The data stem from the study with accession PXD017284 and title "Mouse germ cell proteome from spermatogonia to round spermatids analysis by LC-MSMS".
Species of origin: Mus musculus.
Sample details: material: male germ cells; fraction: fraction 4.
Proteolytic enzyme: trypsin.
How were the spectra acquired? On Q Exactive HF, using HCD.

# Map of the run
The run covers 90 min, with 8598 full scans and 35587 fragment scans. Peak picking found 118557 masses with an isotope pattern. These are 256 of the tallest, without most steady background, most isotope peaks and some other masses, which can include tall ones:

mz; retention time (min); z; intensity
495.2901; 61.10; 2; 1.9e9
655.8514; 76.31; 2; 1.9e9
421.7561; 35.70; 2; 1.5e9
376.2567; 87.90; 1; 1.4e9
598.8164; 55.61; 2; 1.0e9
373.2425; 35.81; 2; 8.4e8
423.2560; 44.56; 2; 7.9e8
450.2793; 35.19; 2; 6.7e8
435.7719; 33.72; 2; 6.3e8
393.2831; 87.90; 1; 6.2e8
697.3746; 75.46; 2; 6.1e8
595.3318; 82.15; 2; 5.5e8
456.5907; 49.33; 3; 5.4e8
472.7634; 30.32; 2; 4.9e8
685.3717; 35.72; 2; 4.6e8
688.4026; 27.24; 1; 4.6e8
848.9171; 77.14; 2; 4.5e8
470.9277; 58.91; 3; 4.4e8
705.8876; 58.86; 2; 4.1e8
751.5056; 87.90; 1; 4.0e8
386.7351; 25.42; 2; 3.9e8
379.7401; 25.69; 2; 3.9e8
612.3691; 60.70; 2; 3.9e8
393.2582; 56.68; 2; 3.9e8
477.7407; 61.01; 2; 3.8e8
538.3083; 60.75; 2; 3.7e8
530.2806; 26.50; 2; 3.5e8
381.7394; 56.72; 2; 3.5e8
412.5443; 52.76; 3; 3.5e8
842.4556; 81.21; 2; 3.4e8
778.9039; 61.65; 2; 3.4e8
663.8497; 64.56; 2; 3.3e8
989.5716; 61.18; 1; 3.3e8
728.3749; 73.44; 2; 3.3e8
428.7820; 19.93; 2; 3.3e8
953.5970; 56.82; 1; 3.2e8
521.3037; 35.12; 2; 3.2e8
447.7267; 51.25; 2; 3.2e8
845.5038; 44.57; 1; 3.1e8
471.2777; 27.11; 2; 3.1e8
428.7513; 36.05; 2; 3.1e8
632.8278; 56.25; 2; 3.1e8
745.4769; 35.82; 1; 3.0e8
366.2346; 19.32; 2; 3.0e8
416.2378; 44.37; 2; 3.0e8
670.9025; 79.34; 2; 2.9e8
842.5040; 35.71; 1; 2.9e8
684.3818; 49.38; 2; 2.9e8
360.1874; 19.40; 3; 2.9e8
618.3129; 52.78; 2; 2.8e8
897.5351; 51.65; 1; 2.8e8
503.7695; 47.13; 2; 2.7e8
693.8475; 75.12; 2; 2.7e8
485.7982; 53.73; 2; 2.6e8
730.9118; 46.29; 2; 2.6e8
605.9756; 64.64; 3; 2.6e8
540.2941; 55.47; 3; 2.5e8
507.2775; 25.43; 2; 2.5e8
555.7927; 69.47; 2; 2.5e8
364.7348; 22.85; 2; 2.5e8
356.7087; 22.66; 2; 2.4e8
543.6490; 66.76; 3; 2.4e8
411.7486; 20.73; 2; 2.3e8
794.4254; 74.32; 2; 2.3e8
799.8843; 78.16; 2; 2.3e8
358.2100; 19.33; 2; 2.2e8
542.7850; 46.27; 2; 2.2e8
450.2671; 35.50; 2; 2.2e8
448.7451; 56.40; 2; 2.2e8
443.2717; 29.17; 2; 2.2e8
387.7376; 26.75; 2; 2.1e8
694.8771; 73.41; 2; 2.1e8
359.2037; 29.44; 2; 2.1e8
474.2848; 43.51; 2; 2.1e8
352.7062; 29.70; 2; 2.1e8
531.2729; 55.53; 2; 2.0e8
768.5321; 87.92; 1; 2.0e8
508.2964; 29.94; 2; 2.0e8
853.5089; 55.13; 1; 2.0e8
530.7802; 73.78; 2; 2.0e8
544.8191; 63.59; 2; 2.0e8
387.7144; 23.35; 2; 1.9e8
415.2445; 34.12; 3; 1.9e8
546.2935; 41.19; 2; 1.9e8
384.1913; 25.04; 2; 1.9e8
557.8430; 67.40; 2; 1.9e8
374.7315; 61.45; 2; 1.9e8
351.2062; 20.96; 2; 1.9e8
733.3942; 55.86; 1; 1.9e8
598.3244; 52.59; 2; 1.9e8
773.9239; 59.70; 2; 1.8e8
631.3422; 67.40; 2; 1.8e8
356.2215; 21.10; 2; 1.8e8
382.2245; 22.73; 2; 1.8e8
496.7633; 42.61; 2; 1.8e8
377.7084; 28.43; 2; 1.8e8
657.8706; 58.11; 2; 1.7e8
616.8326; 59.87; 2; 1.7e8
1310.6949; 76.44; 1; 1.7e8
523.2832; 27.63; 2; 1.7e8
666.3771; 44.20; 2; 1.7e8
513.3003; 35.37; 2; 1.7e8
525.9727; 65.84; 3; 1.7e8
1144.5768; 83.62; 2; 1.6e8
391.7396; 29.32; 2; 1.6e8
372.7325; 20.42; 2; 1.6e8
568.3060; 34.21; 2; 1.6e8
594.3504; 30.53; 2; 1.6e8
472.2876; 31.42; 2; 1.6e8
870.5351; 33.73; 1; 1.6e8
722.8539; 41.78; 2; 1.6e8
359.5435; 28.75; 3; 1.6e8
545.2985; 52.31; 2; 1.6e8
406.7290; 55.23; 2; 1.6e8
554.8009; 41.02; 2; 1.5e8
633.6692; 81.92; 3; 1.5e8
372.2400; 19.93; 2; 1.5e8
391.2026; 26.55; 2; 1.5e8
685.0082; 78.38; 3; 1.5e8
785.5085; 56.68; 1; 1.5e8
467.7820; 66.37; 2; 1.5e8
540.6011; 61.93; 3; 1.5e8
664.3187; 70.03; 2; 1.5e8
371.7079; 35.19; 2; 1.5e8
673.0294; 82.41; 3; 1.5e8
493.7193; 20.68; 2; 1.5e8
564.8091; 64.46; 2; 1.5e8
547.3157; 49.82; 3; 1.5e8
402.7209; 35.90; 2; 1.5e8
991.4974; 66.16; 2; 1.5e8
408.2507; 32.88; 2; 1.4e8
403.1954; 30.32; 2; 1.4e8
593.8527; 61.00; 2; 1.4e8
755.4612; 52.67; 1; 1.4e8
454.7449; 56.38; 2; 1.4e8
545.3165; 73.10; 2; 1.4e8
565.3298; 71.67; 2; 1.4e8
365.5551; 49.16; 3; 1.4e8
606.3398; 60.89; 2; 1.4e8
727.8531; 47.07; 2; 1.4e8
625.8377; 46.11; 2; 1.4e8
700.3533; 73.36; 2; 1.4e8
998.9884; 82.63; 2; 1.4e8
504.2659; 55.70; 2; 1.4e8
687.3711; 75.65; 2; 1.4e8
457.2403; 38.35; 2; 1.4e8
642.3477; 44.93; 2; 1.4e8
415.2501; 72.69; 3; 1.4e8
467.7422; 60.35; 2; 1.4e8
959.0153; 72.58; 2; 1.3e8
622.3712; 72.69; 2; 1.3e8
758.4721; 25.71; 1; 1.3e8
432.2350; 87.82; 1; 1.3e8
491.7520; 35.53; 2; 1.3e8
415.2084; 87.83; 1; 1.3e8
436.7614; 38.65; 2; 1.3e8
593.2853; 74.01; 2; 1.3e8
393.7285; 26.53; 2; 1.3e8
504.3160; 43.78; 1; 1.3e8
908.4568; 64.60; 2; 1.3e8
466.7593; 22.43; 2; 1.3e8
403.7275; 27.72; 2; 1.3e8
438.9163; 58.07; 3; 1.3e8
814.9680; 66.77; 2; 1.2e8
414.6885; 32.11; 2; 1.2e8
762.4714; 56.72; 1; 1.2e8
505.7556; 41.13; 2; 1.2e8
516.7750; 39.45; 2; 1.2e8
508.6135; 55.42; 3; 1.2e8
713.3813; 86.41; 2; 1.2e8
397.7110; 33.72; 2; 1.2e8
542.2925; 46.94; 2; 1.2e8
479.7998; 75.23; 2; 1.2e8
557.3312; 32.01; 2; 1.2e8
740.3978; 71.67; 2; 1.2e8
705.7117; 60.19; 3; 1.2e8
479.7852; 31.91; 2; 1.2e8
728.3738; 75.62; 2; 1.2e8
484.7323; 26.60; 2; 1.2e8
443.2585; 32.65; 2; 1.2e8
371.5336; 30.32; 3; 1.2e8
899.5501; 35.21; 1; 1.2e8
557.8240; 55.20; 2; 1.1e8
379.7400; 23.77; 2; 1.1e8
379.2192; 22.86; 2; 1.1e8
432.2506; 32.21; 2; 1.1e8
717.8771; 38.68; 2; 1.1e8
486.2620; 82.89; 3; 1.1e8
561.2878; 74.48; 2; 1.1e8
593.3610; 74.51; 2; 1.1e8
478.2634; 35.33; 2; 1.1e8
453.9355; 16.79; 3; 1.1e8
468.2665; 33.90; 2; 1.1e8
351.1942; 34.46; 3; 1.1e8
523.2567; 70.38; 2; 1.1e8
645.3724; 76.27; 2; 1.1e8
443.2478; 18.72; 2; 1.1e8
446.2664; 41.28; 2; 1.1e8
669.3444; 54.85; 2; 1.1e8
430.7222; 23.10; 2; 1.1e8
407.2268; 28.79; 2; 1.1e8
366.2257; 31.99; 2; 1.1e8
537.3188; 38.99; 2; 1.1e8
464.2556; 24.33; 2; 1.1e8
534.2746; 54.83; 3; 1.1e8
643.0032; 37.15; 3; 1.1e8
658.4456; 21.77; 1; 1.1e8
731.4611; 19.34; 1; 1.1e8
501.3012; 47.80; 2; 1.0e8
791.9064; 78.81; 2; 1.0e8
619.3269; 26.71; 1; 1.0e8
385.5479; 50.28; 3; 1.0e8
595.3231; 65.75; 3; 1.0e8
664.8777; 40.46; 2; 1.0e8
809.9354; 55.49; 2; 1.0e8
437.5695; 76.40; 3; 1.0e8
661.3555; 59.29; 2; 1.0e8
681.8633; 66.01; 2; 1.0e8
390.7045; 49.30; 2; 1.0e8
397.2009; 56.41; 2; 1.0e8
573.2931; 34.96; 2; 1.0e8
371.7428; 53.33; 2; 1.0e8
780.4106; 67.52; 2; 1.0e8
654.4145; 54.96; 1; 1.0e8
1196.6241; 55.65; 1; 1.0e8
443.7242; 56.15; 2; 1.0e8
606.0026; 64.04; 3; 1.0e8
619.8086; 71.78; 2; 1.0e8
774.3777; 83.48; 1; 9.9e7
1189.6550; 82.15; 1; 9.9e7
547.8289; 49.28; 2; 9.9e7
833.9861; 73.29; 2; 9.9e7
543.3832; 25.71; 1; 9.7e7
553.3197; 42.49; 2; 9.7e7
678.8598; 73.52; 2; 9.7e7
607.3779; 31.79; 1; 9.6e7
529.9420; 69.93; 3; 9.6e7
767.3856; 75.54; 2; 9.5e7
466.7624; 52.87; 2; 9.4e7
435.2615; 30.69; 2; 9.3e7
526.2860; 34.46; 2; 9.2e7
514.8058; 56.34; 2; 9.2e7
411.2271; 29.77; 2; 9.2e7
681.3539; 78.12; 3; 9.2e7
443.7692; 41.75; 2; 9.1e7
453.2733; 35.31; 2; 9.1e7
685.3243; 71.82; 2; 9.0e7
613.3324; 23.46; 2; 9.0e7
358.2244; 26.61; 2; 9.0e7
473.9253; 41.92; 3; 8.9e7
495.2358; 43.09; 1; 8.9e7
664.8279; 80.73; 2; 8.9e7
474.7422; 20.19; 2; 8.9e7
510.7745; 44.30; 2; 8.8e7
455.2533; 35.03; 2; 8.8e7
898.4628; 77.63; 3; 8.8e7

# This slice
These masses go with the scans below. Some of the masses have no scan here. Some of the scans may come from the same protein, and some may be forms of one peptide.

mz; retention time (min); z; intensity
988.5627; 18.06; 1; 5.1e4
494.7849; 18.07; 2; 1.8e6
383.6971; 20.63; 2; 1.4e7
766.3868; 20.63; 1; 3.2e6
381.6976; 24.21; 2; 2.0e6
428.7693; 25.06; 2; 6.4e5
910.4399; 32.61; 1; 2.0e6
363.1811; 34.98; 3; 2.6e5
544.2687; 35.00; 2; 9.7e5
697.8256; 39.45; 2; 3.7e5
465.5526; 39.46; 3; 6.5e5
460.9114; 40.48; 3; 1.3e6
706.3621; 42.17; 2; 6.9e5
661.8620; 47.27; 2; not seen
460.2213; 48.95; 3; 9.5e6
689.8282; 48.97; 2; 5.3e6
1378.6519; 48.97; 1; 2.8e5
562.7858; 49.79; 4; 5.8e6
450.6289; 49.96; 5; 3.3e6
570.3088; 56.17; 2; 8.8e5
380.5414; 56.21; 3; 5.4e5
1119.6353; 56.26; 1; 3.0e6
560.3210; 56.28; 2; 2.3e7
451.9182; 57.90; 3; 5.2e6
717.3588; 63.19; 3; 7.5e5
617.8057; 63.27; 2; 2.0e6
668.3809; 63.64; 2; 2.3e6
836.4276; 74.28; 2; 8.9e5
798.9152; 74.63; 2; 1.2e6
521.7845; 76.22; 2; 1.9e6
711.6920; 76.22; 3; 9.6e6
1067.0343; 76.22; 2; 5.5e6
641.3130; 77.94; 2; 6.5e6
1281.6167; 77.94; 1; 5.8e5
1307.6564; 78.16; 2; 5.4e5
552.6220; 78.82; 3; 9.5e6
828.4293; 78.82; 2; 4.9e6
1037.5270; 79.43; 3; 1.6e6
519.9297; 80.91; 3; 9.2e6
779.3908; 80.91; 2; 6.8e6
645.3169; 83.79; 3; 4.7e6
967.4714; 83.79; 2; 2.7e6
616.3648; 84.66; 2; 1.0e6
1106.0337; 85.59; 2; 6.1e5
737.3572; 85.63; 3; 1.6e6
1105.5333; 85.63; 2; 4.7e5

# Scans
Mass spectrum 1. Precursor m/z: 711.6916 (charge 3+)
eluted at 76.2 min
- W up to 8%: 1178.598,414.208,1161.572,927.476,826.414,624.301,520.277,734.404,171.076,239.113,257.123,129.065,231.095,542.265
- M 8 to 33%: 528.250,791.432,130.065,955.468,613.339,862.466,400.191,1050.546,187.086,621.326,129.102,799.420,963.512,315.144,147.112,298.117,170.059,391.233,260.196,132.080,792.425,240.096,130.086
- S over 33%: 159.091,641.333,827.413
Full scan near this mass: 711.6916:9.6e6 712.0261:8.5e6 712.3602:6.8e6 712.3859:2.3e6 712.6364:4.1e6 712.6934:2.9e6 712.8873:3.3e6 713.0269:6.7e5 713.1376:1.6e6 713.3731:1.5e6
Marked peaks: 129.065 (int AG), 129.102 (y1-H2O), 130.086 (y1-NH3), 147.112 (y1), 159.091 (immonium W), 231.095 (int TE), 257.123 (int QQ), 260.196 (y2), 315.144 (int WQ), 391.233 (y3), 400.191 (b3), 414.208 (b6 2+), 520.277 (y4), 528.250 (b4), 542.265 (b8 2+), 613.339 (a5), 621.326 (y5), 624.301 (b5-NH3), 641.333 (b5), 734.404 (y6), 791.432 (y7), 799.420 (a6), 827.413 (b6), 862.466 (y8), 927.476 (a7), 955.468 (b7), 963.512 (y9), 1050.546 (y10), 1161.572 (y11-NH3), 1178.598 (y11)
Candidates: {"RQDQLWQQSTAGLTEMLK": "99%"}

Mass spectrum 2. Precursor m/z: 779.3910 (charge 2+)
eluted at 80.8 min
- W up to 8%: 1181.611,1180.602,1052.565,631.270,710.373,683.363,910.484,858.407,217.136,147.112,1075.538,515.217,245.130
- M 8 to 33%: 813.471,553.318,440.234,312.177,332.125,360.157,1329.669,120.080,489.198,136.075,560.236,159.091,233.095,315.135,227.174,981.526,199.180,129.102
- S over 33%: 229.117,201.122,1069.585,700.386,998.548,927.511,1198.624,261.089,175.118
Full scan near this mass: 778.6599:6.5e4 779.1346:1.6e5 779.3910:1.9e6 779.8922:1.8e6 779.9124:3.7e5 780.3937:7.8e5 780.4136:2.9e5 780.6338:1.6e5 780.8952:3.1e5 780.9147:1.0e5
Marked peaks: 120.080 (immonium F), 175.118 (y1), 201.122 (a2), 217.136 (int LM-CO), 229.117 (b2), 233.095 (int ME-CO), 245.130 (int LM), 261.089 (int ME), 312.177 (y2), 332.125 (int MEA), 360.157 (b3), 440.234 (y3), 489.198 (b4), 553.318 (y4), 560.236 (b5), 631.270 (b6), 683.363 (y5-NH3), 700.386 (y5), 813.471 (y6), 910.484 (y7-NH3), 927.511 (y7), 981.526 (y8-NH3), 998.548 (y8), 1052.565 (y9-NH3), 1069.585 (y9), 1181.611 (y10-NH3), 1198.624 (y10), 1329.669 (y11)
Candidates: {"DLMEAANIFLQHR": "99%"}

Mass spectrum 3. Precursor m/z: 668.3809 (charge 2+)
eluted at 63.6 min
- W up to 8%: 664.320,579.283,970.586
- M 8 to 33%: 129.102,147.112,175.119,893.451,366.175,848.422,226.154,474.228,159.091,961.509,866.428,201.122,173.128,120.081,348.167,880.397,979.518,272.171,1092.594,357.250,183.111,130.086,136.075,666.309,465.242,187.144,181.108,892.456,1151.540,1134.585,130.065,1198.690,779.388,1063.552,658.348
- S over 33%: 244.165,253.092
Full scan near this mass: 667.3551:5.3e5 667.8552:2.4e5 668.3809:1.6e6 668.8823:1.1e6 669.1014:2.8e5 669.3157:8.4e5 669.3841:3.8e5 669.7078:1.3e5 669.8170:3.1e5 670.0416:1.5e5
Marked peaks: 129.102 (y1-H2O), 130.086 (y1-NH3), 147.112 (y1), 173.128 (int SL-CO), 183.111 (int SL-H2O), 201.122 (int SL), 226.154 (y2-H2O), 244.165 (y2), 253.092 (b2), 348.167 (b3-H2O), 357.250 (y3), 366.175 (b3), 465.242 (b4), 579.283 (b5), 666.309 (b6), 779.388 (b7), 848.422 (b8-H2O), 866.428 (b8), 961.509 (b9-H2O), 970.586 (y9), 979.518 (b9), 1092.594 (b10), 1198.690 (y11)
Candidates: {"HDIVNSLSLLPK": "99%"}

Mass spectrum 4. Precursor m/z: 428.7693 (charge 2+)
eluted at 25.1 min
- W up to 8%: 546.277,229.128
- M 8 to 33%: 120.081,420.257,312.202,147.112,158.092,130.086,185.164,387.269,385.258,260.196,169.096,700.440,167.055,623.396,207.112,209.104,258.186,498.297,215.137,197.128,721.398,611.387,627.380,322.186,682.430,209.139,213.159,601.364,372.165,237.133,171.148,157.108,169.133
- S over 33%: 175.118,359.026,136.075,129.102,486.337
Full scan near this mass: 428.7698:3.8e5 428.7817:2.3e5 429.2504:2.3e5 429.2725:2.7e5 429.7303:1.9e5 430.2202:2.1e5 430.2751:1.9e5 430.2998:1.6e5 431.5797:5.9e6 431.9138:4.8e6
Marked peaks: 157.108 (y1-H2O), 158.092 (y1-NH3), 175.118 (y1), 229.128 (y2-NH3), 420.257 (parent-NH3 2+), 498.297 (b4), 601.364 (y5), 611.387 (b5), 682.430 (b6), 700.440 (y6)
Candidates: {"RVEILAR": "98%"}

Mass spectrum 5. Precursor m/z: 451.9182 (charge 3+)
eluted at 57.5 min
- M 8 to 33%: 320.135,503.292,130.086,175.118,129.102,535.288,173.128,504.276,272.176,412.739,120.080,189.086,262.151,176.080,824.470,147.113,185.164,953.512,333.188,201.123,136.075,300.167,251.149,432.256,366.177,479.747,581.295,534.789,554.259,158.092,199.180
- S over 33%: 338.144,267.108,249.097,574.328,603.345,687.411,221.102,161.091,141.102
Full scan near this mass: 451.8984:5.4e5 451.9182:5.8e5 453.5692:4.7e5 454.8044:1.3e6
Marked peaks: 158.092 (y1-NH3), 161.091 (a2), 175.118 (y1), 189.086 (b2), 333.188 (y3), 366.177 (int VEH), 412.739 (y8 2+), 432.256 (y4), 503.292 (y5), 574.328 (y6), 687.411 (y7), 824.470 (y8), 953.512 (y9)
Candidates: {"TSLVEHLAAVTGR": "99%"}

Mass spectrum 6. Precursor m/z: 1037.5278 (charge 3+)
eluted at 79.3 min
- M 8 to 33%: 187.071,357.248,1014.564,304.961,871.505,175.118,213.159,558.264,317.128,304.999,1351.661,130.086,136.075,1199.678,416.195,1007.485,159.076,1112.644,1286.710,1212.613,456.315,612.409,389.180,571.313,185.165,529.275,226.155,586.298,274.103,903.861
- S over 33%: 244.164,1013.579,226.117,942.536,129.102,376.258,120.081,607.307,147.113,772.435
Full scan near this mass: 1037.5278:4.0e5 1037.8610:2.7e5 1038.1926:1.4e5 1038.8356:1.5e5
Marked peaks: 129.102 (y1-H2O), 130.086 (y1-NH3), 136.075 (immonium Y), 147.113 (y1), 159.076 (a2), 185.165 (int LV-CO), 187.071 (b2), 213.159 (int LV), 226.117 (int PQ), 226.155 (y2-H2O), 244.164 (y2), 274.103 (int SAD), 317.128 (int VC[Carbamidomethyl]G), 357.248 (y3), 389.180 (int PQY), 416.195 (int VC[Carbamidomethyl]GV), 456.315 (y4), 612.409 (y6), 772.435 (y7), 871.505 (y8), 942.536 (y9), 1013.579 (y10), 1112.644 (y11), 1199.678 (y12), 1286.710 (y13), 1351.661 (b12)
Candidates: {"GEEPQYIQGHLVSADLSSSVAAVC[Carbamidomethyl]GVVLPK": "90%"}

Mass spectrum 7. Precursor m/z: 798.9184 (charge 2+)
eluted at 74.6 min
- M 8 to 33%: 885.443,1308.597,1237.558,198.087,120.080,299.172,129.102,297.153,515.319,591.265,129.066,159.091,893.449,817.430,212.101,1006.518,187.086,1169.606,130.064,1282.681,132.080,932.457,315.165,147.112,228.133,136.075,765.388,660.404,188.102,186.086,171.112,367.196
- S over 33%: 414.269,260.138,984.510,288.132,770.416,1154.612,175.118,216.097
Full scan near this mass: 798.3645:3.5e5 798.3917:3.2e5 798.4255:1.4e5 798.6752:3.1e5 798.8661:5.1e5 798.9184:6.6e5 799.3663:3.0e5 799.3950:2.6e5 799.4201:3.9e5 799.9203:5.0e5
Marked peaks: 120.080 (immonium F), 136.075 (immonium Y), 175.118 (y1), 188.102 (a2), 198.087 (b2-H2O), 216.097 (b2), 297.153 (b3-H2O), 299.172 (int QGI), 315.165 (b3), 770.416 (y6), 885.443 (y7), 984.510 (y8), 1154.612 (y10), 1282.681 (y11)
Candidates: {"NTVQGIVN[Deamidated]FYTALR": "99%"}

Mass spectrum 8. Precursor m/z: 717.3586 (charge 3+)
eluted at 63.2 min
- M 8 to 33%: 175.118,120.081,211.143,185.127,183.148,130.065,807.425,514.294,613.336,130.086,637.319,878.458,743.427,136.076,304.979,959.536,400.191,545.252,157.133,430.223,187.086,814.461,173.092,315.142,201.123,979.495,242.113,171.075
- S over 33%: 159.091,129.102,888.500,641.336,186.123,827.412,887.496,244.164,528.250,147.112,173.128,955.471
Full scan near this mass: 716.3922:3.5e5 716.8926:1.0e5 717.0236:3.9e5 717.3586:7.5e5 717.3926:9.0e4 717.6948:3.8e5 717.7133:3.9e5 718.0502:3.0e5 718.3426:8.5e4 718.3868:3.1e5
Marked peaks: 129.102 (y1-H2O), 130.086 (y1-NH3), 147.112 (y1), 159.091 (immonium W), 400.191 (b3), 528.250 (b4), 613.336 (a5), 637.319 (y5), 641.336 (b5), 743.427 (y7-CH4SO), 807.425 (y7), 814.461 (y8-CH4SO), 827.412 (b6), 878.458 (y8), 955.471 (b7), 979.495 (y9)
Candidates: {"RQDQLWQQSTAGLTEM[Oxidation]LK via the M+1 peak": "99%"}

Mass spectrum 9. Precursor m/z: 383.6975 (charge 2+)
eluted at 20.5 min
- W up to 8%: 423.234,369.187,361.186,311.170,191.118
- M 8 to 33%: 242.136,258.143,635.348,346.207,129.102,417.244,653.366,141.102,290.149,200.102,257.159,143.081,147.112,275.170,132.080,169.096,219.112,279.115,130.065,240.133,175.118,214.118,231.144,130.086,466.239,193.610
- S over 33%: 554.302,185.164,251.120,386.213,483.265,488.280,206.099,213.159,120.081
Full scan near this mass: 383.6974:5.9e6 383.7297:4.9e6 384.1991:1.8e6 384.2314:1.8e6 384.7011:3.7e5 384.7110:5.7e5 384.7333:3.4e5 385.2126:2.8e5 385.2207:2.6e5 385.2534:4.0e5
Marked peaks: 120.081 (immonium F), 129.102 (y1-H2O), 130.086 (y1-NH3), 147.112 (y1), 214.118 (int AAA), 251.120 (a2), 257.159 (y2-H2O), 258.143 (y2-NH3), 275.170 (y2), 279.115 (b2), 290.149 (int FAA), 346.207 (y3), 361.186 (int FAAA), 417.244 (y4), 488.280 (y5), 635.348 (y6)
Candidates: {"MFAAAQK": "99%"}

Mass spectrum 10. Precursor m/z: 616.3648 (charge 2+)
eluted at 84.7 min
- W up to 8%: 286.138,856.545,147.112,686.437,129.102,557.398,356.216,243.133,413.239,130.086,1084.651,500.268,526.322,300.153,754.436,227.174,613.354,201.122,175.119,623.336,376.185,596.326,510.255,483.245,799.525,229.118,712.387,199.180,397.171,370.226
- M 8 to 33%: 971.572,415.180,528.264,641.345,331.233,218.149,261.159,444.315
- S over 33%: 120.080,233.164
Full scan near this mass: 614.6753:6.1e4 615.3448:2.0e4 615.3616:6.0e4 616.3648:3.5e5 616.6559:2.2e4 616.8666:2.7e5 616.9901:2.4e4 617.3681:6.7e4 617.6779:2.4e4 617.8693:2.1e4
Marked peaks: 120.080 (immonium F), 129.102 (y1-H2O), 130.086 (y1-NH3), 147.112 (y1), 199.180 (int IL-CO), 201.122 (y2-NH3), 218.149 (y2), 227.174 (int IL), 229.118 (int LN[Deamidated]), 233.164 (a2), 243.133 (int LE), 261.159 (b2), 286.138 (int LN[Deamidated]G), 300.153 (int GLE), 331.233 (y3), 356.216 (int LEI), 376.185 (b3), 413.239 (int GLEI), 415.180 (int N[Deamidated]GLE), 444.315 (y4), 557.398 (y5), 686.437 (y6), 799.525 (y7), 856.545 (y8), 971.572 (y9), 1084.651 (y10)
Candidates: {"FLN[Deamidated]GLEILLAK": "99%"}

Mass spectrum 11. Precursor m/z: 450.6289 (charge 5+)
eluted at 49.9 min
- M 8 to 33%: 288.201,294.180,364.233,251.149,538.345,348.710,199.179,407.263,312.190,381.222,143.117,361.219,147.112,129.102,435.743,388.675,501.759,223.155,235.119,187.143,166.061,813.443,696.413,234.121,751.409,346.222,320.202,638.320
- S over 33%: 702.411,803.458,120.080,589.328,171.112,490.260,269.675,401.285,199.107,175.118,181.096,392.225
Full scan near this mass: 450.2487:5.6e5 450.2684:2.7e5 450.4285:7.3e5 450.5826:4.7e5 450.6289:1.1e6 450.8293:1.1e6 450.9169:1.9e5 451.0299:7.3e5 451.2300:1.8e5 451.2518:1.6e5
Marked peaks: 120.080 (immonium F), 175.118 (y1), 199.179 (a2), 269.675 (y4 2+), 288.201 (y2), 320.202 (y5 2+), 346.222 (b3-H2O), 348.710 (y6 2+), 364.233 (b3), 392.225 (y7 2+), 401.285 (y3), 435.743 (y8 2+), 501.759 (b8 2+), 538.345 (y4), 696.413 (y6)
Candidates: {"LLHPFHEQFNDSSGTHILR via the M+1 peak": "98%"}

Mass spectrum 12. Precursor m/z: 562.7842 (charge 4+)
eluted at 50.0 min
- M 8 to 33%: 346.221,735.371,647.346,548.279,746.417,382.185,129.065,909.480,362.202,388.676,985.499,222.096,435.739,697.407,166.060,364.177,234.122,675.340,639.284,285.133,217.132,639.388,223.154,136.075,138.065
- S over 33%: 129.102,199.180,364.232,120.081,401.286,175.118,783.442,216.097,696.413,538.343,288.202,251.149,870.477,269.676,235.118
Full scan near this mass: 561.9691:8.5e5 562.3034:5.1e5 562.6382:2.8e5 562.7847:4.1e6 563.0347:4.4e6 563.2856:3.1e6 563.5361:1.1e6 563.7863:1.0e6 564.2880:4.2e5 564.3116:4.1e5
Marked peaks: 120.081 (immonium F), 175.118 (y1), 199.180 (a2), 223.154 (int LH-CO), 235.118 (int HP), 251.149 (int LH), 269.676 (y4 2+), 285.133 (int FH), 288.202 (y2), 346.221 (b3-H2O), 364.232 (b3), 382.185 (int HPF), 401.286 (y3), 435.739 (y8 2+), 538.343 (y4), 639.284 (int PFHEQ), 639.388 (y5), 696.413 (y6), 783.442 (y7), 870.477 (y8), 985.499 (y9)
Candidates: {"LLHPFHEQFNDSSGTHILR": "95%", "LHLPFHEQFNDSSGTHILR": "5%"}

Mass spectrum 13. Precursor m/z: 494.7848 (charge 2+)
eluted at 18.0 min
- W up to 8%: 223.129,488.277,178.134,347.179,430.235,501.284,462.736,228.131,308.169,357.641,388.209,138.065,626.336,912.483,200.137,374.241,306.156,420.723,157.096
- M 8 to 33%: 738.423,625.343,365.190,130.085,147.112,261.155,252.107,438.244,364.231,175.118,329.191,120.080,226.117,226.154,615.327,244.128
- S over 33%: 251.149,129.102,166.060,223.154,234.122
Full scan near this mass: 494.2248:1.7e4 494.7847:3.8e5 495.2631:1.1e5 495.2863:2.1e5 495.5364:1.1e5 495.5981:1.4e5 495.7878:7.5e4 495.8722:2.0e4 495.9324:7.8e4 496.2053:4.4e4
Marked peaks: 129.102 (y1-H2O), 130.085 (y1-NH3), 147.112 (y1), 200.137 (int NL-CO), 223.154 (a2), 228.131 (int NL), 244.128 (y2-NH3), 251.149 (b2), 252.107 (int HN), 261.155 (y2), 308.169 (b5 2+), 364.231 (b3), 365.190 (int LHN), 374.241 (y3), 388.209 (int HLH), 438.244 (y7 2+), 488.277 (y4), 501.284 (b4), 615.327 (b5), 625.343 (y5), 738.423 (y6)
Candidates: {"IHLHNLNK": "99%"}

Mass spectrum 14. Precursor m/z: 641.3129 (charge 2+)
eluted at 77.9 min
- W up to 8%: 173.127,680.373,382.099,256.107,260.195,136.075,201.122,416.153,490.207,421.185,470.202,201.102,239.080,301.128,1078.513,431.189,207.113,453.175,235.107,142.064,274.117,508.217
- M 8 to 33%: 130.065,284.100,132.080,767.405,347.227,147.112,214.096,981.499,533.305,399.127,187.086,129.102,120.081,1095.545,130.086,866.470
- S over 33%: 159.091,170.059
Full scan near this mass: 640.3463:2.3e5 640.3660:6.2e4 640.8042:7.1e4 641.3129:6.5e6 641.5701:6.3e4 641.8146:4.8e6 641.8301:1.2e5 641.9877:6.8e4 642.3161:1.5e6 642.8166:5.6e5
Marked peaks: 120.081 (immonium F), 129.102 (y1-H2O), 130.086 (y1-NH3), 147.112 (y1), 159.091 (immonium W), 173.127 (int SI-CO), 201.122 (int SI), 207.113 (int SF-CO), 235.107 (int SF), 256.107 (int WS-H2O), 260.195 (y2), 274.117 (int WS), 284.100 (b2-NH3), 301.128 (b2), 347.227 (y3), 399.127 (b3-NH3), 416.153 (b3), 421.185 (int SFW), 508.217 (int SFWS), 533.305 (y4), 680.373 (y5), 767.405 (y6), 866.470 (y7), 981.499 (y8), 1078.513 (y9-NH3), 1095.545 (y9)
Candidates: {"WNDVSFWSIK": "99%"}

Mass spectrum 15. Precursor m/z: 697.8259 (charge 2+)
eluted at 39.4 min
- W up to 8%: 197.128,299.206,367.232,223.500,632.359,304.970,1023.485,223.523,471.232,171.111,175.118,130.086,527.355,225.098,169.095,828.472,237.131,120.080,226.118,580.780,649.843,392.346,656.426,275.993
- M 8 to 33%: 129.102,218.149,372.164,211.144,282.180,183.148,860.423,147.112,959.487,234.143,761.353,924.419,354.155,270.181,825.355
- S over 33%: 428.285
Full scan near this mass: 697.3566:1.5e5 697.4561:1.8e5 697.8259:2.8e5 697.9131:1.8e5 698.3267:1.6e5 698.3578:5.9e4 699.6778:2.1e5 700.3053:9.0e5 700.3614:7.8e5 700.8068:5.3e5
Marked peaks: 120.080 (immonium F), 175.118 (y1), 354.155 (b3-H2O), 372.164 (b3), 471.232 (b4), 580.780 (y9 2+), 761.353 (y6-CH4SO), 825.355 (y6), 860.423 (y7-CH4SO), 924.419 (y7), 959.487 (y8-CH4SO), 1023.485 (y8)
Candidates: {"FSHVVWTESM[Oxidation]R": "99%"}

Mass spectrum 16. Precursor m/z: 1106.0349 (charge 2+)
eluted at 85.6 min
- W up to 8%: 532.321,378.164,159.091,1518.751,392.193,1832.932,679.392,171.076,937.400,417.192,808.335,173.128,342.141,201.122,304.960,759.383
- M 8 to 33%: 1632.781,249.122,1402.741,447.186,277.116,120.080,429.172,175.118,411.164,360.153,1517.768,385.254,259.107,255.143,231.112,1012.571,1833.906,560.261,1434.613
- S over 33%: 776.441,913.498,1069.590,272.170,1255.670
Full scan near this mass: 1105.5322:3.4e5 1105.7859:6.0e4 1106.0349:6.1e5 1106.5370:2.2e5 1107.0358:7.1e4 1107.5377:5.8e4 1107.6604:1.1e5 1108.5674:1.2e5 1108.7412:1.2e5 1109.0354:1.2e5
Marked peaks: 120.080 (immonium F), 159.091 (immonium W), 173.128 (int SI-CO), 175.118 (y1), 201.122 (int SI), 249.122 (a2), 255.143 (y2-NH3), 259.107 (b2-H2O), 272.170 (y2), 277.116 (b2), 360.153 (b3-H2O), 378.164 (b3), 385.254 (y3), 392.193 (int PFF), 447.186 (b4-H2O), 532.321 (y4), 560.261 (b5-H2O), 679.392 (y5), 759.383 (y12 2+), 776.441 (y6), 808.335 (b7), 913.498 (y7), 937.400 (b8-H2O), 1012.571 (y8), 1069.590 (y9), 1255.670 (y10), 1402.741 (y11), 1434.613 (b12), 1517.768 (y12), 1632.781 (y13)
Candidates: {"EFTSIDDFWGVHPFFIPR via the M+1 peak": "99%"}

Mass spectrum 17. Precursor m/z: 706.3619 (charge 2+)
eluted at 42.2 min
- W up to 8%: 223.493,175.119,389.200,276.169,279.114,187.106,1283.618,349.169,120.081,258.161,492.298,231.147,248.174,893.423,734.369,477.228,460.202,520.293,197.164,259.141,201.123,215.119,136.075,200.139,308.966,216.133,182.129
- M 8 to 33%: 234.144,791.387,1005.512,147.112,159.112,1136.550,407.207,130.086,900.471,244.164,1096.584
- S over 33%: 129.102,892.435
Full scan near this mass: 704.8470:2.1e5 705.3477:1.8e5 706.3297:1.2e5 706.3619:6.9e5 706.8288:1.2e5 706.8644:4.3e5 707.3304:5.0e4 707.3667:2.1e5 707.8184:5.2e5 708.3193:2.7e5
Marked peaks: 120.081 (immonium F), 129.102 (y1-H2O), 130.086 (y1-NH3), 147.112 (y1), 201.123 (int SL), 216.133 (y2-H2O), 234.144 (y2), 248.174 (a2), 258.161 (b2-H2O), 259.141 (b2-NH3), 276.169 (b2), 279.114 (int FM), 349.169 (y3), 389.200 (b3-H2O), 407.207 (b3), 460.202 (y4-NH3), 477.228 (y4), 492.298 (a4), 520.293 (b4), 734.369 (y7), 791.387 (y8), 892.435 (y9), 1005.512 (y10), 1136.550 (y11), 1283.618 (y12)
Candidates: {"KFMITGGSLQDSK": "99%"}

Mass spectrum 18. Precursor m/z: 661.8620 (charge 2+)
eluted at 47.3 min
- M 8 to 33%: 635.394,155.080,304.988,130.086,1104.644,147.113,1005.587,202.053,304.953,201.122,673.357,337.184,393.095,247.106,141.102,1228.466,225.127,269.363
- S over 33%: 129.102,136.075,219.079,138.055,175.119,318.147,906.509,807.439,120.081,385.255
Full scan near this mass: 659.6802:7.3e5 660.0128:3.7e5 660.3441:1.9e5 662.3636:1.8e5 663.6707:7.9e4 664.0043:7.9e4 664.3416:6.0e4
Marked peaks: 155.080 (b2-CH4SO), 175.119 (y1), 219.079 (b2), 318.147 (b3), 385.255 (y3), 635.394 (y5), 807.439 (y7), 906.509 (y8), 1005.587 (y9), 1104.644 (y10)
Candidates: {"AM[Oxidation]VVVGDLHPLR": "99%"}

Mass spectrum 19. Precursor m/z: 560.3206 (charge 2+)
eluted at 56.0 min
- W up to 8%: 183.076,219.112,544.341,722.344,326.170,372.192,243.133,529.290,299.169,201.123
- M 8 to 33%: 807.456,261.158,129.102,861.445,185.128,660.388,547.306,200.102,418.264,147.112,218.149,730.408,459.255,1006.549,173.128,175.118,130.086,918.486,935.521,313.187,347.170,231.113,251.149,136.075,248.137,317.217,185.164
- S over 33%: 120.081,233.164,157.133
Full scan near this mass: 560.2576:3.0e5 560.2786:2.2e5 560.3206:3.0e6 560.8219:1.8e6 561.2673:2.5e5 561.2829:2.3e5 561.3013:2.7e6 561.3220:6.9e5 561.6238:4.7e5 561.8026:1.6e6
Marked peaks: 120.081 (immonium F), 129.102 (y1-H2O), 130.086 (y1-NH3), 147.112 (y1), 157.133 (a2), 185.128 (b2), 200.102 (int AQ), 201.123 (y2-NH3), 218.149 (y2), 233.164 (int FL-CO), 243.133 (int LE), 261.158 (int FL), 313.187 (b3), 317.217 (y3), 347.170 (int AQF), 418.264 (y4), 459.255 (y8-H2O 2+), 529.290 (y5-H2O), 547.306 (y5), 660.388 (y6), 807.456 (y7), 918.486 (y8-NH3), 935.521 (y8), 1006.549 (y9)
Candidates: {"IAQFLETVAK": "99%"}

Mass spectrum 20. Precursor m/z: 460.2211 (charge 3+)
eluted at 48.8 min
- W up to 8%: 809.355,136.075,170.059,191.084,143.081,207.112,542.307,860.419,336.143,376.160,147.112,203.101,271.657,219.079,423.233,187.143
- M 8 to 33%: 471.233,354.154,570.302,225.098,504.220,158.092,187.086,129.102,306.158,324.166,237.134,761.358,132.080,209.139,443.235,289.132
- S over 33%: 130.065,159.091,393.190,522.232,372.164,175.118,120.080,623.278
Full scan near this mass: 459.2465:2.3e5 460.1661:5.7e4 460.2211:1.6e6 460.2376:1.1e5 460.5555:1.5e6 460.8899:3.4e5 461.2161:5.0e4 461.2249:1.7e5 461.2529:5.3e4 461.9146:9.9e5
Compared with scan 15, this peptide measures about 16.00 Da lighter. Shared peaks include scan 15's b3, b4 and y1. Shifted by that mass: scan 15's y6 to 809.355.
Marked peaks: 120.080 (immonium F), 158.092 (y1-NH3), 159.091 (immonium W), 175.118 (y1), 191.084 (int SM-CO), 207.112 (a2), 209.139 (int HV-CO), 219.079 (int SM), 225.098 (int SH), 237.134 (int HV), 289.132 (y2-NH3), 306.158 (y2), 324.166 (int SHV), 354.154 (b3-H2O), 372.164 (b3), 376.160 (y3-NH3), 393.190 (y3), 423.233 (int SHVV), 443.235 (a4), 471.233 (b4), 504.220 (y4-H2O), 522.232 (y4), 542.307 (a5), 570.302 (b5), 623.278 (y5), 809.355 (y6)
Candidates: {"FSHVVWTESMR": "99%"}

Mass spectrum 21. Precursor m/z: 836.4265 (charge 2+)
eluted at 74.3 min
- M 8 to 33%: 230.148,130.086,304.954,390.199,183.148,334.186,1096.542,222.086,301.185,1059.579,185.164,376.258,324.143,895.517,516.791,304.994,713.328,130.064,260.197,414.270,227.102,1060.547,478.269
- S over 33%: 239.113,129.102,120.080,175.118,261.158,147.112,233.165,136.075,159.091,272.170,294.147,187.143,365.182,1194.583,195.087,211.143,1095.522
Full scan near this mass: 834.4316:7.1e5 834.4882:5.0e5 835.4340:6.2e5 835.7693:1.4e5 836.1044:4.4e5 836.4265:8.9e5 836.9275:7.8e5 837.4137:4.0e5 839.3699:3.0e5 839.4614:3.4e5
Marked peaks: 120.080 (immonium F), 129.102 (y1-H2O), 130.086 (y1-NH3), 147.112 (y1), 159.091 (immonium W), 230.148 (y2-CH4SO), 233.165 (a2), 261.158 (b2), 294.147 (y2), 301.185 (y3-CH4SO), 365.182 (y3), 390.199 (b3), 414.270 (y4-CH4SO), 478.269 (y4), 713.328 (b5), 895.517 (y9-CH4SO), 1095.522 (b9), 1194.583 (b10)
Candidates: {"LFEWHDGPLVLAM[Oxidation]K": "99%"}

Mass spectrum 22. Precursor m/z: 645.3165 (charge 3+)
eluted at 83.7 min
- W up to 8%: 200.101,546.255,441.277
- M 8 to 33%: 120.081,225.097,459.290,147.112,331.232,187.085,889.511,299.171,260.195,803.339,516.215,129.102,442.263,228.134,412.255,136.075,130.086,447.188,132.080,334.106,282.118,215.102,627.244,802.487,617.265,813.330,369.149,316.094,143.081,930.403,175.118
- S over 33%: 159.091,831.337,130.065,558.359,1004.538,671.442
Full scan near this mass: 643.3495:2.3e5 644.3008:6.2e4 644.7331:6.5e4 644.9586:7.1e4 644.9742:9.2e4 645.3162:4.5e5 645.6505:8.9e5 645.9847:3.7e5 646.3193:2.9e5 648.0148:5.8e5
Marked peaks: 120.081 (immonium F), 129.102 (y1-H2O), 130.086 (y1-NH3), 147.112 (y1), 159.091 (immonium W), 200.101 (int QA), 215.102 (int VD), 225.097 (b2), 228.134 (int VQ), 260.195 (y2), 282.118 (b3), 299.171 (int VQA), 316.094 (int DSM-H2O), 331.232 (y3), 334.106 (int DSM), 369.149 (b4), 412.255 (int LVQA), 441.277 (y4-H2O), 442.263 (y4-NH3), 447.188 (int DSML), 459.290 (y4), 516.215 (b5), 558.359 (y5), 627.244 (b6-H2O), 671.442 (y6), 802.487 (y7), 803.339 (a7), 813.330 (b7-H2O), 831.337 (b7), 889.511 (y8), 930.403 (b8), 1004.538 (y9)
Candidates: {"SHGSFEWVDSMLVQALK": "99%"}

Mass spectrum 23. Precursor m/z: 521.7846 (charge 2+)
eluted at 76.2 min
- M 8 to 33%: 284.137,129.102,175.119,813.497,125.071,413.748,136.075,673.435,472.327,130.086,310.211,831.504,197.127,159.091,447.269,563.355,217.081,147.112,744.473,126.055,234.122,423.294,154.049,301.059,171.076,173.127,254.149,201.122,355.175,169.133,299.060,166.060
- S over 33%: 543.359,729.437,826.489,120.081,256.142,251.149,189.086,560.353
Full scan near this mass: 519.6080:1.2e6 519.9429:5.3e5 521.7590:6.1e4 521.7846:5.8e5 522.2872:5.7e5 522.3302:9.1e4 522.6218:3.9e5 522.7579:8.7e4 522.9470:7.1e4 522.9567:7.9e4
Marked peaks: 159.091 (immonium W), 175.119 (y1), 189.086 (a2), 217.081 (b2), 355.175 (int PWA), 413.748 (y7 2+), 472.327 (y4), 543.359 (y5), 729.437 (y6), 826.489 (y7)
Candidates: {"SEPWAALLR": "99%"}

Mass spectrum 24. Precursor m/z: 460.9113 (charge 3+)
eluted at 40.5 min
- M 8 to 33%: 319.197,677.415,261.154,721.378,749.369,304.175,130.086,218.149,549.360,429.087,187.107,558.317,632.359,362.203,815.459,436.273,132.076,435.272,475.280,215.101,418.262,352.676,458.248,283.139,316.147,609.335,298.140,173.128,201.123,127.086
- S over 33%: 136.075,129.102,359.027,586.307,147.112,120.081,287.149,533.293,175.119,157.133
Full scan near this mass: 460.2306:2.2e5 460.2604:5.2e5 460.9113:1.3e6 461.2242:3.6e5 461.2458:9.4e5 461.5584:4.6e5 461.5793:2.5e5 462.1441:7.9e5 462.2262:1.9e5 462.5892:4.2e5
Marked peaks: 120.081 (immonium F), 129.102 (y1-H2O), 130.086 (y1-NH3), 136.075 (immonium Y), 147.112 (y1), 187.107 (int VD-CO), 201.123 (y2-NH3), 215.101 (int VD), 218.149 (y2), 283.139 (int PGQ), 287.149 (b2-NH3), 298.140 (int DVT-H2O), 304.175 (b2), 316.147 (int DVT), 319.197 (y3), 418.262 (y4), 458.248 (b4), 533.293 (y5), 586.307 (b5), 632.359 (y6), 721.378 (a6), 749.369 (b6)
Candidates: {"FRPGQYVDVTAK": "99%"}

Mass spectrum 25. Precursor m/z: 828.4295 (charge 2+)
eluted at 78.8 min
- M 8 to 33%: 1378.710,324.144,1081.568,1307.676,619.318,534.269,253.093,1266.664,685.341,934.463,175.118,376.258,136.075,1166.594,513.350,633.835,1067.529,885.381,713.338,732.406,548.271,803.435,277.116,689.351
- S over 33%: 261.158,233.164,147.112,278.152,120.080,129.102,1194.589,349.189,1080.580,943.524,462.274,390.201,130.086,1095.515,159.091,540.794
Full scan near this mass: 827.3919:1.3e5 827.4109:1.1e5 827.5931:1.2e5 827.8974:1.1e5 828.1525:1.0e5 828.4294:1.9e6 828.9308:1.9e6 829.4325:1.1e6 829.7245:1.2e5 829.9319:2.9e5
Against scan 21, the neutral mass is about 15.99 Da lighter. The peaks in common include that scan's b2, b3, b5, b9, b10 and y1. Shifted by that mass: scan 21's y2 to 278.152, y3 to 349.189, y4 to 462.274.
Marked peaks: 120.080 (immonium F), 129.102 (y1-H2O), 130.086 (y1-NH3), 147.112 (y1), 159.091 (immonium W), 233.164 (a2), 253.093 (int HD), 261.158 (b2), 277.116 (int FE), 278.152 (y2), 324.144 (int WH), 349.189 (y3), 390.201 (b3), 462.274 (y4), 540.794 (y10 2+), 633.835 (y11 2+), 685.341 (a5), 689.351 (y12-H2O 2+), 713.338 (b5), 885.381 (b7), 943.524 (y9), 1067.529 (a9), 1080.580 (y10), 1095.515 (b9), 1166.594 (a10), 1194.589 (b10), 1266.664 (y11), 1307.676 (b11), 1378.710 (b12)
Candidates: {"LFEWHDGPLVLAMK": "99%"}

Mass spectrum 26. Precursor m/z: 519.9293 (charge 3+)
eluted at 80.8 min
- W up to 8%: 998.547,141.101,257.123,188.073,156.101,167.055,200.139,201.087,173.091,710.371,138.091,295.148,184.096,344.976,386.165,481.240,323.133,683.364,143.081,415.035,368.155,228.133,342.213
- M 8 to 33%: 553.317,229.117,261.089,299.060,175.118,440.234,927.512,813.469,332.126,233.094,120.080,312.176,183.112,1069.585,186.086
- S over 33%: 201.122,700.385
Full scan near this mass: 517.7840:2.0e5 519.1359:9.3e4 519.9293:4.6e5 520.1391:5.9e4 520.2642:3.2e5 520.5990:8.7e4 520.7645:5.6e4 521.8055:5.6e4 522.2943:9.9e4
Same neutral mass as scan 2, in a different charge state and at about the same time. Recurring here: that scan's y2, y3, y4, y5, y6, y7, y8 and y9.
Marked peaks: 120.080 (immonium F), 143.081 (int AA), 173.091 (int EA-CO), 175.118 (y1), 186.086 (int AN), 200.139 (int NI-CO), 201.087 (int EA), 201.122 (a2), 228.133 (int NI), 229.117 (b2), 233.094 (int ME-CO), 257.123 (int AAN), 261.089 (int ME), 295.148 (y2-NH3), 312.176 (y2), 332.126 (int MEA), 386.165 (int EAAN), 440.234 (y3), 553.317 (y4), 683.364 (y5-NH3), 700.385 (y5), 813.469 (y6), 927.512 (y7), 998.547 (y8), 1069.585 (y9)
Candidates: {"DLMEAANIFLQHR": "99%"}

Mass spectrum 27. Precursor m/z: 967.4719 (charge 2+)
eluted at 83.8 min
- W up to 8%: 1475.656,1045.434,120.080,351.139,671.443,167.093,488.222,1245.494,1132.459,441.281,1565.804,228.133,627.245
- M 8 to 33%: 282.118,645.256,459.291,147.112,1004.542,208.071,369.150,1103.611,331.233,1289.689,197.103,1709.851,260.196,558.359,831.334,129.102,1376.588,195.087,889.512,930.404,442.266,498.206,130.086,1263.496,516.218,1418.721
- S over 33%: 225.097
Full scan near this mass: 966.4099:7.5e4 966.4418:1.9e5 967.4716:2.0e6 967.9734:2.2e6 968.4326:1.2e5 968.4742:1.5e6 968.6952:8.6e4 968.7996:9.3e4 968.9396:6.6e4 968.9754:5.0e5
The same neutral mass as scan 22, in a different charge state and at about the same time. Shared peaks include scan 22's y1, y2, y3, y4, y5, y6, y8 and y9.
Marked peaks: 120.080 (immonium F), 129.102 (y1-H2O), 130.086 (y1-NH3), 147.112 (y1), 167.093 (int HG-CO), 195.087 (int HG), 197.103 (a2), 225.097 (b2), 228.133 (int VQ), 260.196 (y2), 282.118 (b3), 331.233 (y3), 351.139 (b4-H2O), 369.150 (b4), 441.281 (y4-H2O), 442.266 (y4-NH3), 459.291 (y4), 488.222 (a5), 498.206 (b5-H2O), 516.218 (b5), 558.359 (y5), 627.245 (b6-H2O), 645.256 (b6), 671.443 (y6), 831.334 (b7), 889.512 (y8), 930.404 (b8), 1004.542 (y9), 1045.434 (b9), 1103.611 (y10), 1132.459 (b10), 1245.494 (b11-H2O), 1263.496 (b11), 1289.689 (y11), 1376.588 (b12), 1418.721 (y12), 1475.656 (b13), 1565.804 (y13), 1709.851 (y15)
Candidates: {"SHGSFEWVDSMLVQALK": "99%"}

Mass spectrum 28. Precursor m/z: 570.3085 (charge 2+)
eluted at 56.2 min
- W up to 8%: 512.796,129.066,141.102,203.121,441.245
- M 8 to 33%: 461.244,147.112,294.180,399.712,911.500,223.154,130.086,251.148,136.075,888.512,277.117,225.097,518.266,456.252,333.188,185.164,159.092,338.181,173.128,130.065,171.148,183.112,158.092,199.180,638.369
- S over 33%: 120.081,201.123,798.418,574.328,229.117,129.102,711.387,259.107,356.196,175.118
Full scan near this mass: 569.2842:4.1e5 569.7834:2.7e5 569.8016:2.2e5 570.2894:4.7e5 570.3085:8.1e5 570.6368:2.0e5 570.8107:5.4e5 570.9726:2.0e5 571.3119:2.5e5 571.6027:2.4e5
Marked peaks: 158.092 (y1-NH3), 175.118 (y1), 201.123 (a2), 223.154 (int HL-CO), 225.097 (int SH), 229.117 (b2), 251.148 (int HL), 333.188 (y3), 338.181 (int LSH), 356.196 (y6 2+), 399.712 (y7 2+), 456.252 (y8 2+), 461.244 (y4), 512.796 (y9 2+), 574.328 (y5), 711.387 (y6), 798.418 (y7), 911.500 (y8)
Candidates: {"N[Deamidated]LLSHLQTGR": "99%"}

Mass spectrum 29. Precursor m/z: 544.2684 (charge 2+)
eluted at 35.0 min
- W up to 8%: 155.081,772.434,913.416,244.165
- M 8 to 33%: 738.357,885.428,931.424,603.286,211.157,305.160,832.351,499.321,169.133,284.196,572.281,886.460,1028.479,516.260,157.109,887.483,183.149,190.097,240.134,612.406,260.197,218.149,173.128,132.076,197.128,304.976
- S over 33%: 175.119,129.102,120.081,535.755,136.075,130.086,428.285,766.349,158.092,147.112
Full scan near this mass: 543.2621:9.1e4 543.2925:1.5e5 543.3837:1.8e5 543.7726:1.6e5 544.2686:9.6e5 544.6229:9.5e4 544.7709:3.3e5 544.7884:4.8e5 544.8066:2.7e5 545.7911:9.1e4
Marked peaks: 120.081 (immonium F), 136.075 (immonium Y), 157.109 (y1-H2O), 158.092 (y1-NH3), 175.119 (y1), 305.160 (y2-NH3), 516.260 (b4), 535.755 (parent-NH3 2+), 572.281 (y4), 603.286 (b5), 738.357 (a6), 766.349 (b6), 832.351 (y6), 913.416 (b7), 931.424 (y7)
Candidates: {"RVMESYFR": "99%"}

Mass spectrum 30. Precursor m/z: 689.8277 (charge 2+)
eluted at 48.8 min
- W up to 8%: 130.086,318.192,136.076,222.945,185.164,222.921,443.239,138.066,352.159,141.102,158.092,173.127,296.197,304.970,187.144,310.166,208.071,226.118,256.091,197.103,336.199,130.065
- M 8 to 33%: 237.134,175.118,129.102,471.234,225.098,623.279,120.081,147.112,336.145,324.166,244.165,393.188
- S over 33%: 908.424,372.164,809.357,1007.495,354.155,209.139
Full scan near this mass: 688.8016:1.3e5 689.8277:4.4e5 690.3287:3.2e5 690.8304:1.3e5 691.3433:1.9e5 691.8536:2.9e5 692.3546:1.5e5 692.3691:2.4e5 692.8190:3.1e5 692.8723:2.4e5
The same neutral mass as scan 20, at another charge and at about the same time. The peaks in common include scan 20's b3, b4, y1, y3, y5 and y6.
Marked peaks: 120.081 (immonium F), 158.092 (y1-NH3), 175.118 (y1), 197.103 (int SH-CO), 209.139 (int HV-CO), 225.098 (int SH), 237.134 (int HV), 324.166 (int SHV), 336.199 (int HVV), 354.155 (b3-H2O), 372.164 (b3), 393.188 (y3), 443.239 (a4), 471.234 (b4), 623.279 (y5), 809.357 (y6), 908.424 (y7), 1007.495 (y8)
Candidates: {"FSHVVWTESMR": "99%"}

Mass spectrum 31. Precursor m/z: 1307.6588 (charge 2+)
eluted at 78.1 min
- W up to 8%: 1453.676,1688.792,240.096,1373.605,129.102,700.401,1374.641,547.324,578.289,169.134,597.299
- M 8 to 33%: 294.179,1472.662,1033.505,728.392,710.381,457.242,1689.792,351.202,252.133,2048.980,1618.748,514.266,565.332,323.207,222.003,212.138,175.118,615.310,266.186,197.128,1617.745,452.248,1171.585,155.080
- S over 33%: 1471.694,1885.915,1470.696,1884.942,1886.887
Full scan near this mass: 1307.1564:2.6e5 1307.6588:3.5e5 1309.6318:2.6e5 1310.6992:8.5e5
Marked peaks: 175.118 (y1), 197.128 (b2-H2O), 252.133 (int GPP), 294.179 (int PPV), 351.202 (b4-H2O), 457.242 (int PPVY), 547.324 (b6-H2O), 565.332 (b6), 700.401 (a7), 710.381 (b7-H2O), 728.392 (b7), 1033.505 (y8), 1453.676 (y12-NH3), 1470.696 (y12), 1471.694 (y12 13C), 1617.745 (y13), 1618.748 (y13 13C), 1688.792 (y14), 1689.792 (y14 13C), 1884.942 (y16)
Candidates: {"LTGPPVYPVAFPPQDSVQQWTER via the M+2 peak": "75%", "LTGPPVYPVAFPPQ[Deamidated]DSVQQWTER via the M+1 peak": "15%"}

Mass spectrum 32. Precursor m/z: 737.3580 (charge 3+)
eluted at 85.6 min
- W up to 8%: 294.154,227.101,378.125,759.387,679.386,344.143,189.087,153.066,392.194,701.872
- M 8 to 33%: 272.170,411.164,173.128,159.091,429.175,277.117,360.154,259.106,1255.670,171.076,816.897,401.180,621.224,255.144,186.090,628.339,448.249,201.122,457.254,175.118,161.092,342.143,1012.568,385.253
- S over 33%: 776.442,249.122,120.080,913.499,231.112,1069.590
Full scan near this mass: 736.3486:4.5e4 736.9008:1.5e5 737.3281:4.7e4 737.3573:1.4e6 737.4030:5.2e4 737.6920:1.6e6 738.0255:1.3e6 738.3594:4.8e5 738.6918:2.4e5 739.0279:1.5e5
Marked peaks: 120.080 (immonium F), 159.091 (immonium W), 161.092 (int TS-CO), 171.076 (int TS-H2O), 173.128 (int SI-CO), 175.118 (y1), 189.087 (int TS), 201.122 (int SI), 249.122 (a2), 255.144 (y2-NH3), 259.106 (b2-H2O), 272.170 (y2), 277.117 (b2), 294.154 (int GVH), 344.143 (int IDD), 360.154 (b3-H2O), 378.125 (int DDF), 385.253 (y3), 392.194 (int PFF), 457.254 (y7 2+), 628.339 (y10 2+), 679.386 (y5), 701.872 (y11 2+), 759.387 (y12 2+), 776.442 (y6), 816.897 (y13 2+), 913.499 (y7), 1012.568 (y8), 1069.590 (y9), 1255.670 (y10)
Candidates: {"EFTSIDDFWGVHPFFIPR": "99%"}

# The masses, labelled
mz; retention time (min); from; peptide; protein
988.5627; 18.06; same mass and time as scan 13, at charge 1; IHLHNLNK; Mdn1
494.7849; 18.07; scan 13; IHLHNLNK; Mdn1
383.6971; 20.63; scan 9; MFAAAQK; Mdn1
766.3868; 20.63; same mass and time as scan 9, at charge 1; MFAAAQK; Mdn1
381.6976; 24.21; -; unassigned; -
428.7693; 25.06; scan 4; RVEILAR; Vps35l
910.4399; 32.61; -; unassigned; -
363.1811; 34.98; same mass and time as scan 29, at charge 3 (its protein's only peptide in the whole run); RVMESYFR; P3h1 (rests on one peptide)
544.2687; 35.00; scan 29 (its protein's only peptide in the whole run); RVMESYFR; P3h1 (rests on one peptide)
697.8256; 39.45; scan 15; FSHVVWTESM[Oxidation]R; Mdn1
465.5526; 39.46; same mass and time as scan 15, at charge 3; FSHVVWTESM[Oxidation]R; Mdn1
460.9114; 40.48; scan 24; FRPGQYVDVTAK; Mrpl3
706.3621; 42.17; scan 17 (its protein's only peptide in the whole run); KFMITGGSLQDSK; Tatdn1 (rests on one peptide)
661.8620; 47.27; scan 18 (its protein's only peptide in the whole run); AM[Oxidation]VVVGDLHPLR; Slx9 (rests on one peptide)
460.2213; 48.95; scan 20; FSHVVWTESMR; Mdn1
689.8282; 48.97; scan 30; FSHVVWTESMR; Mdn1
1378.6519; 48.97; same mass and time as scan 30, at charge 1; FSHVVWTESMR; Mdn1
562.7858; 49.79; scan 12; LLHPFHEQFNDSSGTHILR; Mdn1
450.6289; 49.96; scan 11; LLHPFHEQFNDSSGTHILR via the M+1 peak; Mdn1
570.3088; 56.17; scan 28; N[Deamidated]LLSHLQTGR; Mdn1
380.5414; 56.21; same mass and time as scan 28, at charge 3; N[Deamidated]LLSHLQTGR; Mdn1
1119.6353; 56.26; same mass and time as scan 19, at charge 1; IAQFLETVAK; Mdn1
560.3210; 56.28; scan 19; IAQFLETVAK; Mdn1
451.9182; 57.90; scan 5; TSLVEHLAAVTGR; Mdn1
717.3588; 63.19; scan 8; RQDQLWQQSTAGLTEM[Oxidation]LK via the M+1 peak; Mdn1
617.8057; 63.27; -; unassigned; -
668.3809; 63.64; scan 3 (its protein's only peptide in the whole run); HDIVNSLSLLPK; Nxf2 (rests on one peptide)
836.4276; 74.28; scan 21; LFEWHDGPLVLAM[Oxidation]K; Mdn1
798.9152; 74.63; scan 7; NTVQGIVN[Deamidated]FYTALR; Mdn1
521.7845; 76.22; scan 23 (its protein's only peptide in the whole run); SEPWAALLR; Faap20 (rests on one peptide)
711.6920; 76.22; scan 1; RQDQLWQQSTAGLTEMLK; Mdn1
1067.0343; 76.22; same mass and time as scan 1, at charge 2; RQDQLWQQSTAGLTEMLK; Mdn1
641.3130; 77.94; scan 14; WNDVSFWSIK; Mdn1
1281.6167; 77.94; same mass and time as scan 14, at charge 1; WNDVSFWSIK; Mdn1
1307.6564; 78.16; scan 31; LTGPPVYPVAFPPQDSVQQWTER via the M+2 peak (uncertain); Mdn1
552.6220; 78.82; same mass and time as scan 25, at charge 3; LFEWHDGPLVLAMK; Mdn1
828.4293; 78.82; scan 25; LFEWHDGPLVLAMK; Mdn1
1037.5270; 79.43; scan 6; GEEPQYIQGHLVSADLSSSVAAVC[Carbamidomethyl]GVVLPK; Mdn1
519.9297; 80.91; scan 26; DLMEAANIFLQHR; Mdn1
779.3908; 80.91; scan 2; DLMEAANIFLQHR; Mdn1
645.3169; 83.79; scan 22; SHGSFEWVDSMLVQALK; Mdn1
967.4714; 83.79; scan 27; SHGSFEWVDSMLVQALK; Mdn1
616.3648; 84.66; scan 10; FLN[Deamidated]GLEILLAK; Mdn1
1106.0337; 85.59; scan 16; EFTSIDDFWGVHPFFIPR via the M+1 peak; Mdn1
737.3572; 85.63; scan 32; EFTSIDDFWGVHPFFIPR; Mdn1
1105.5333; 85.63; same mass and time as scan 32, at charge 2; EFTSIDDFWGVHPFFIPR; Mdn1

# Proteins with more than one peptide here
- Scans 1, 2, 5, 6, 7, 8, 9, 10, 11, 12, 13, 14, 15, 16, 19, 20, 21, 22, 25, 26, 27, 28, 30, 31 and 32: 17 peptides of Midasin (Mdn1, A2ANY6). These scans cover residues 147-159, 248-277, 336-348, 471-478, 928-941, 1356-1366, 1442-1455, 1691-1708, 2213-2229, 3261-3270, 3764-3774, 3942-3951, 4258-4280, 4365-4382, 5427-5445 and 5456-5472 of its 5589 residues.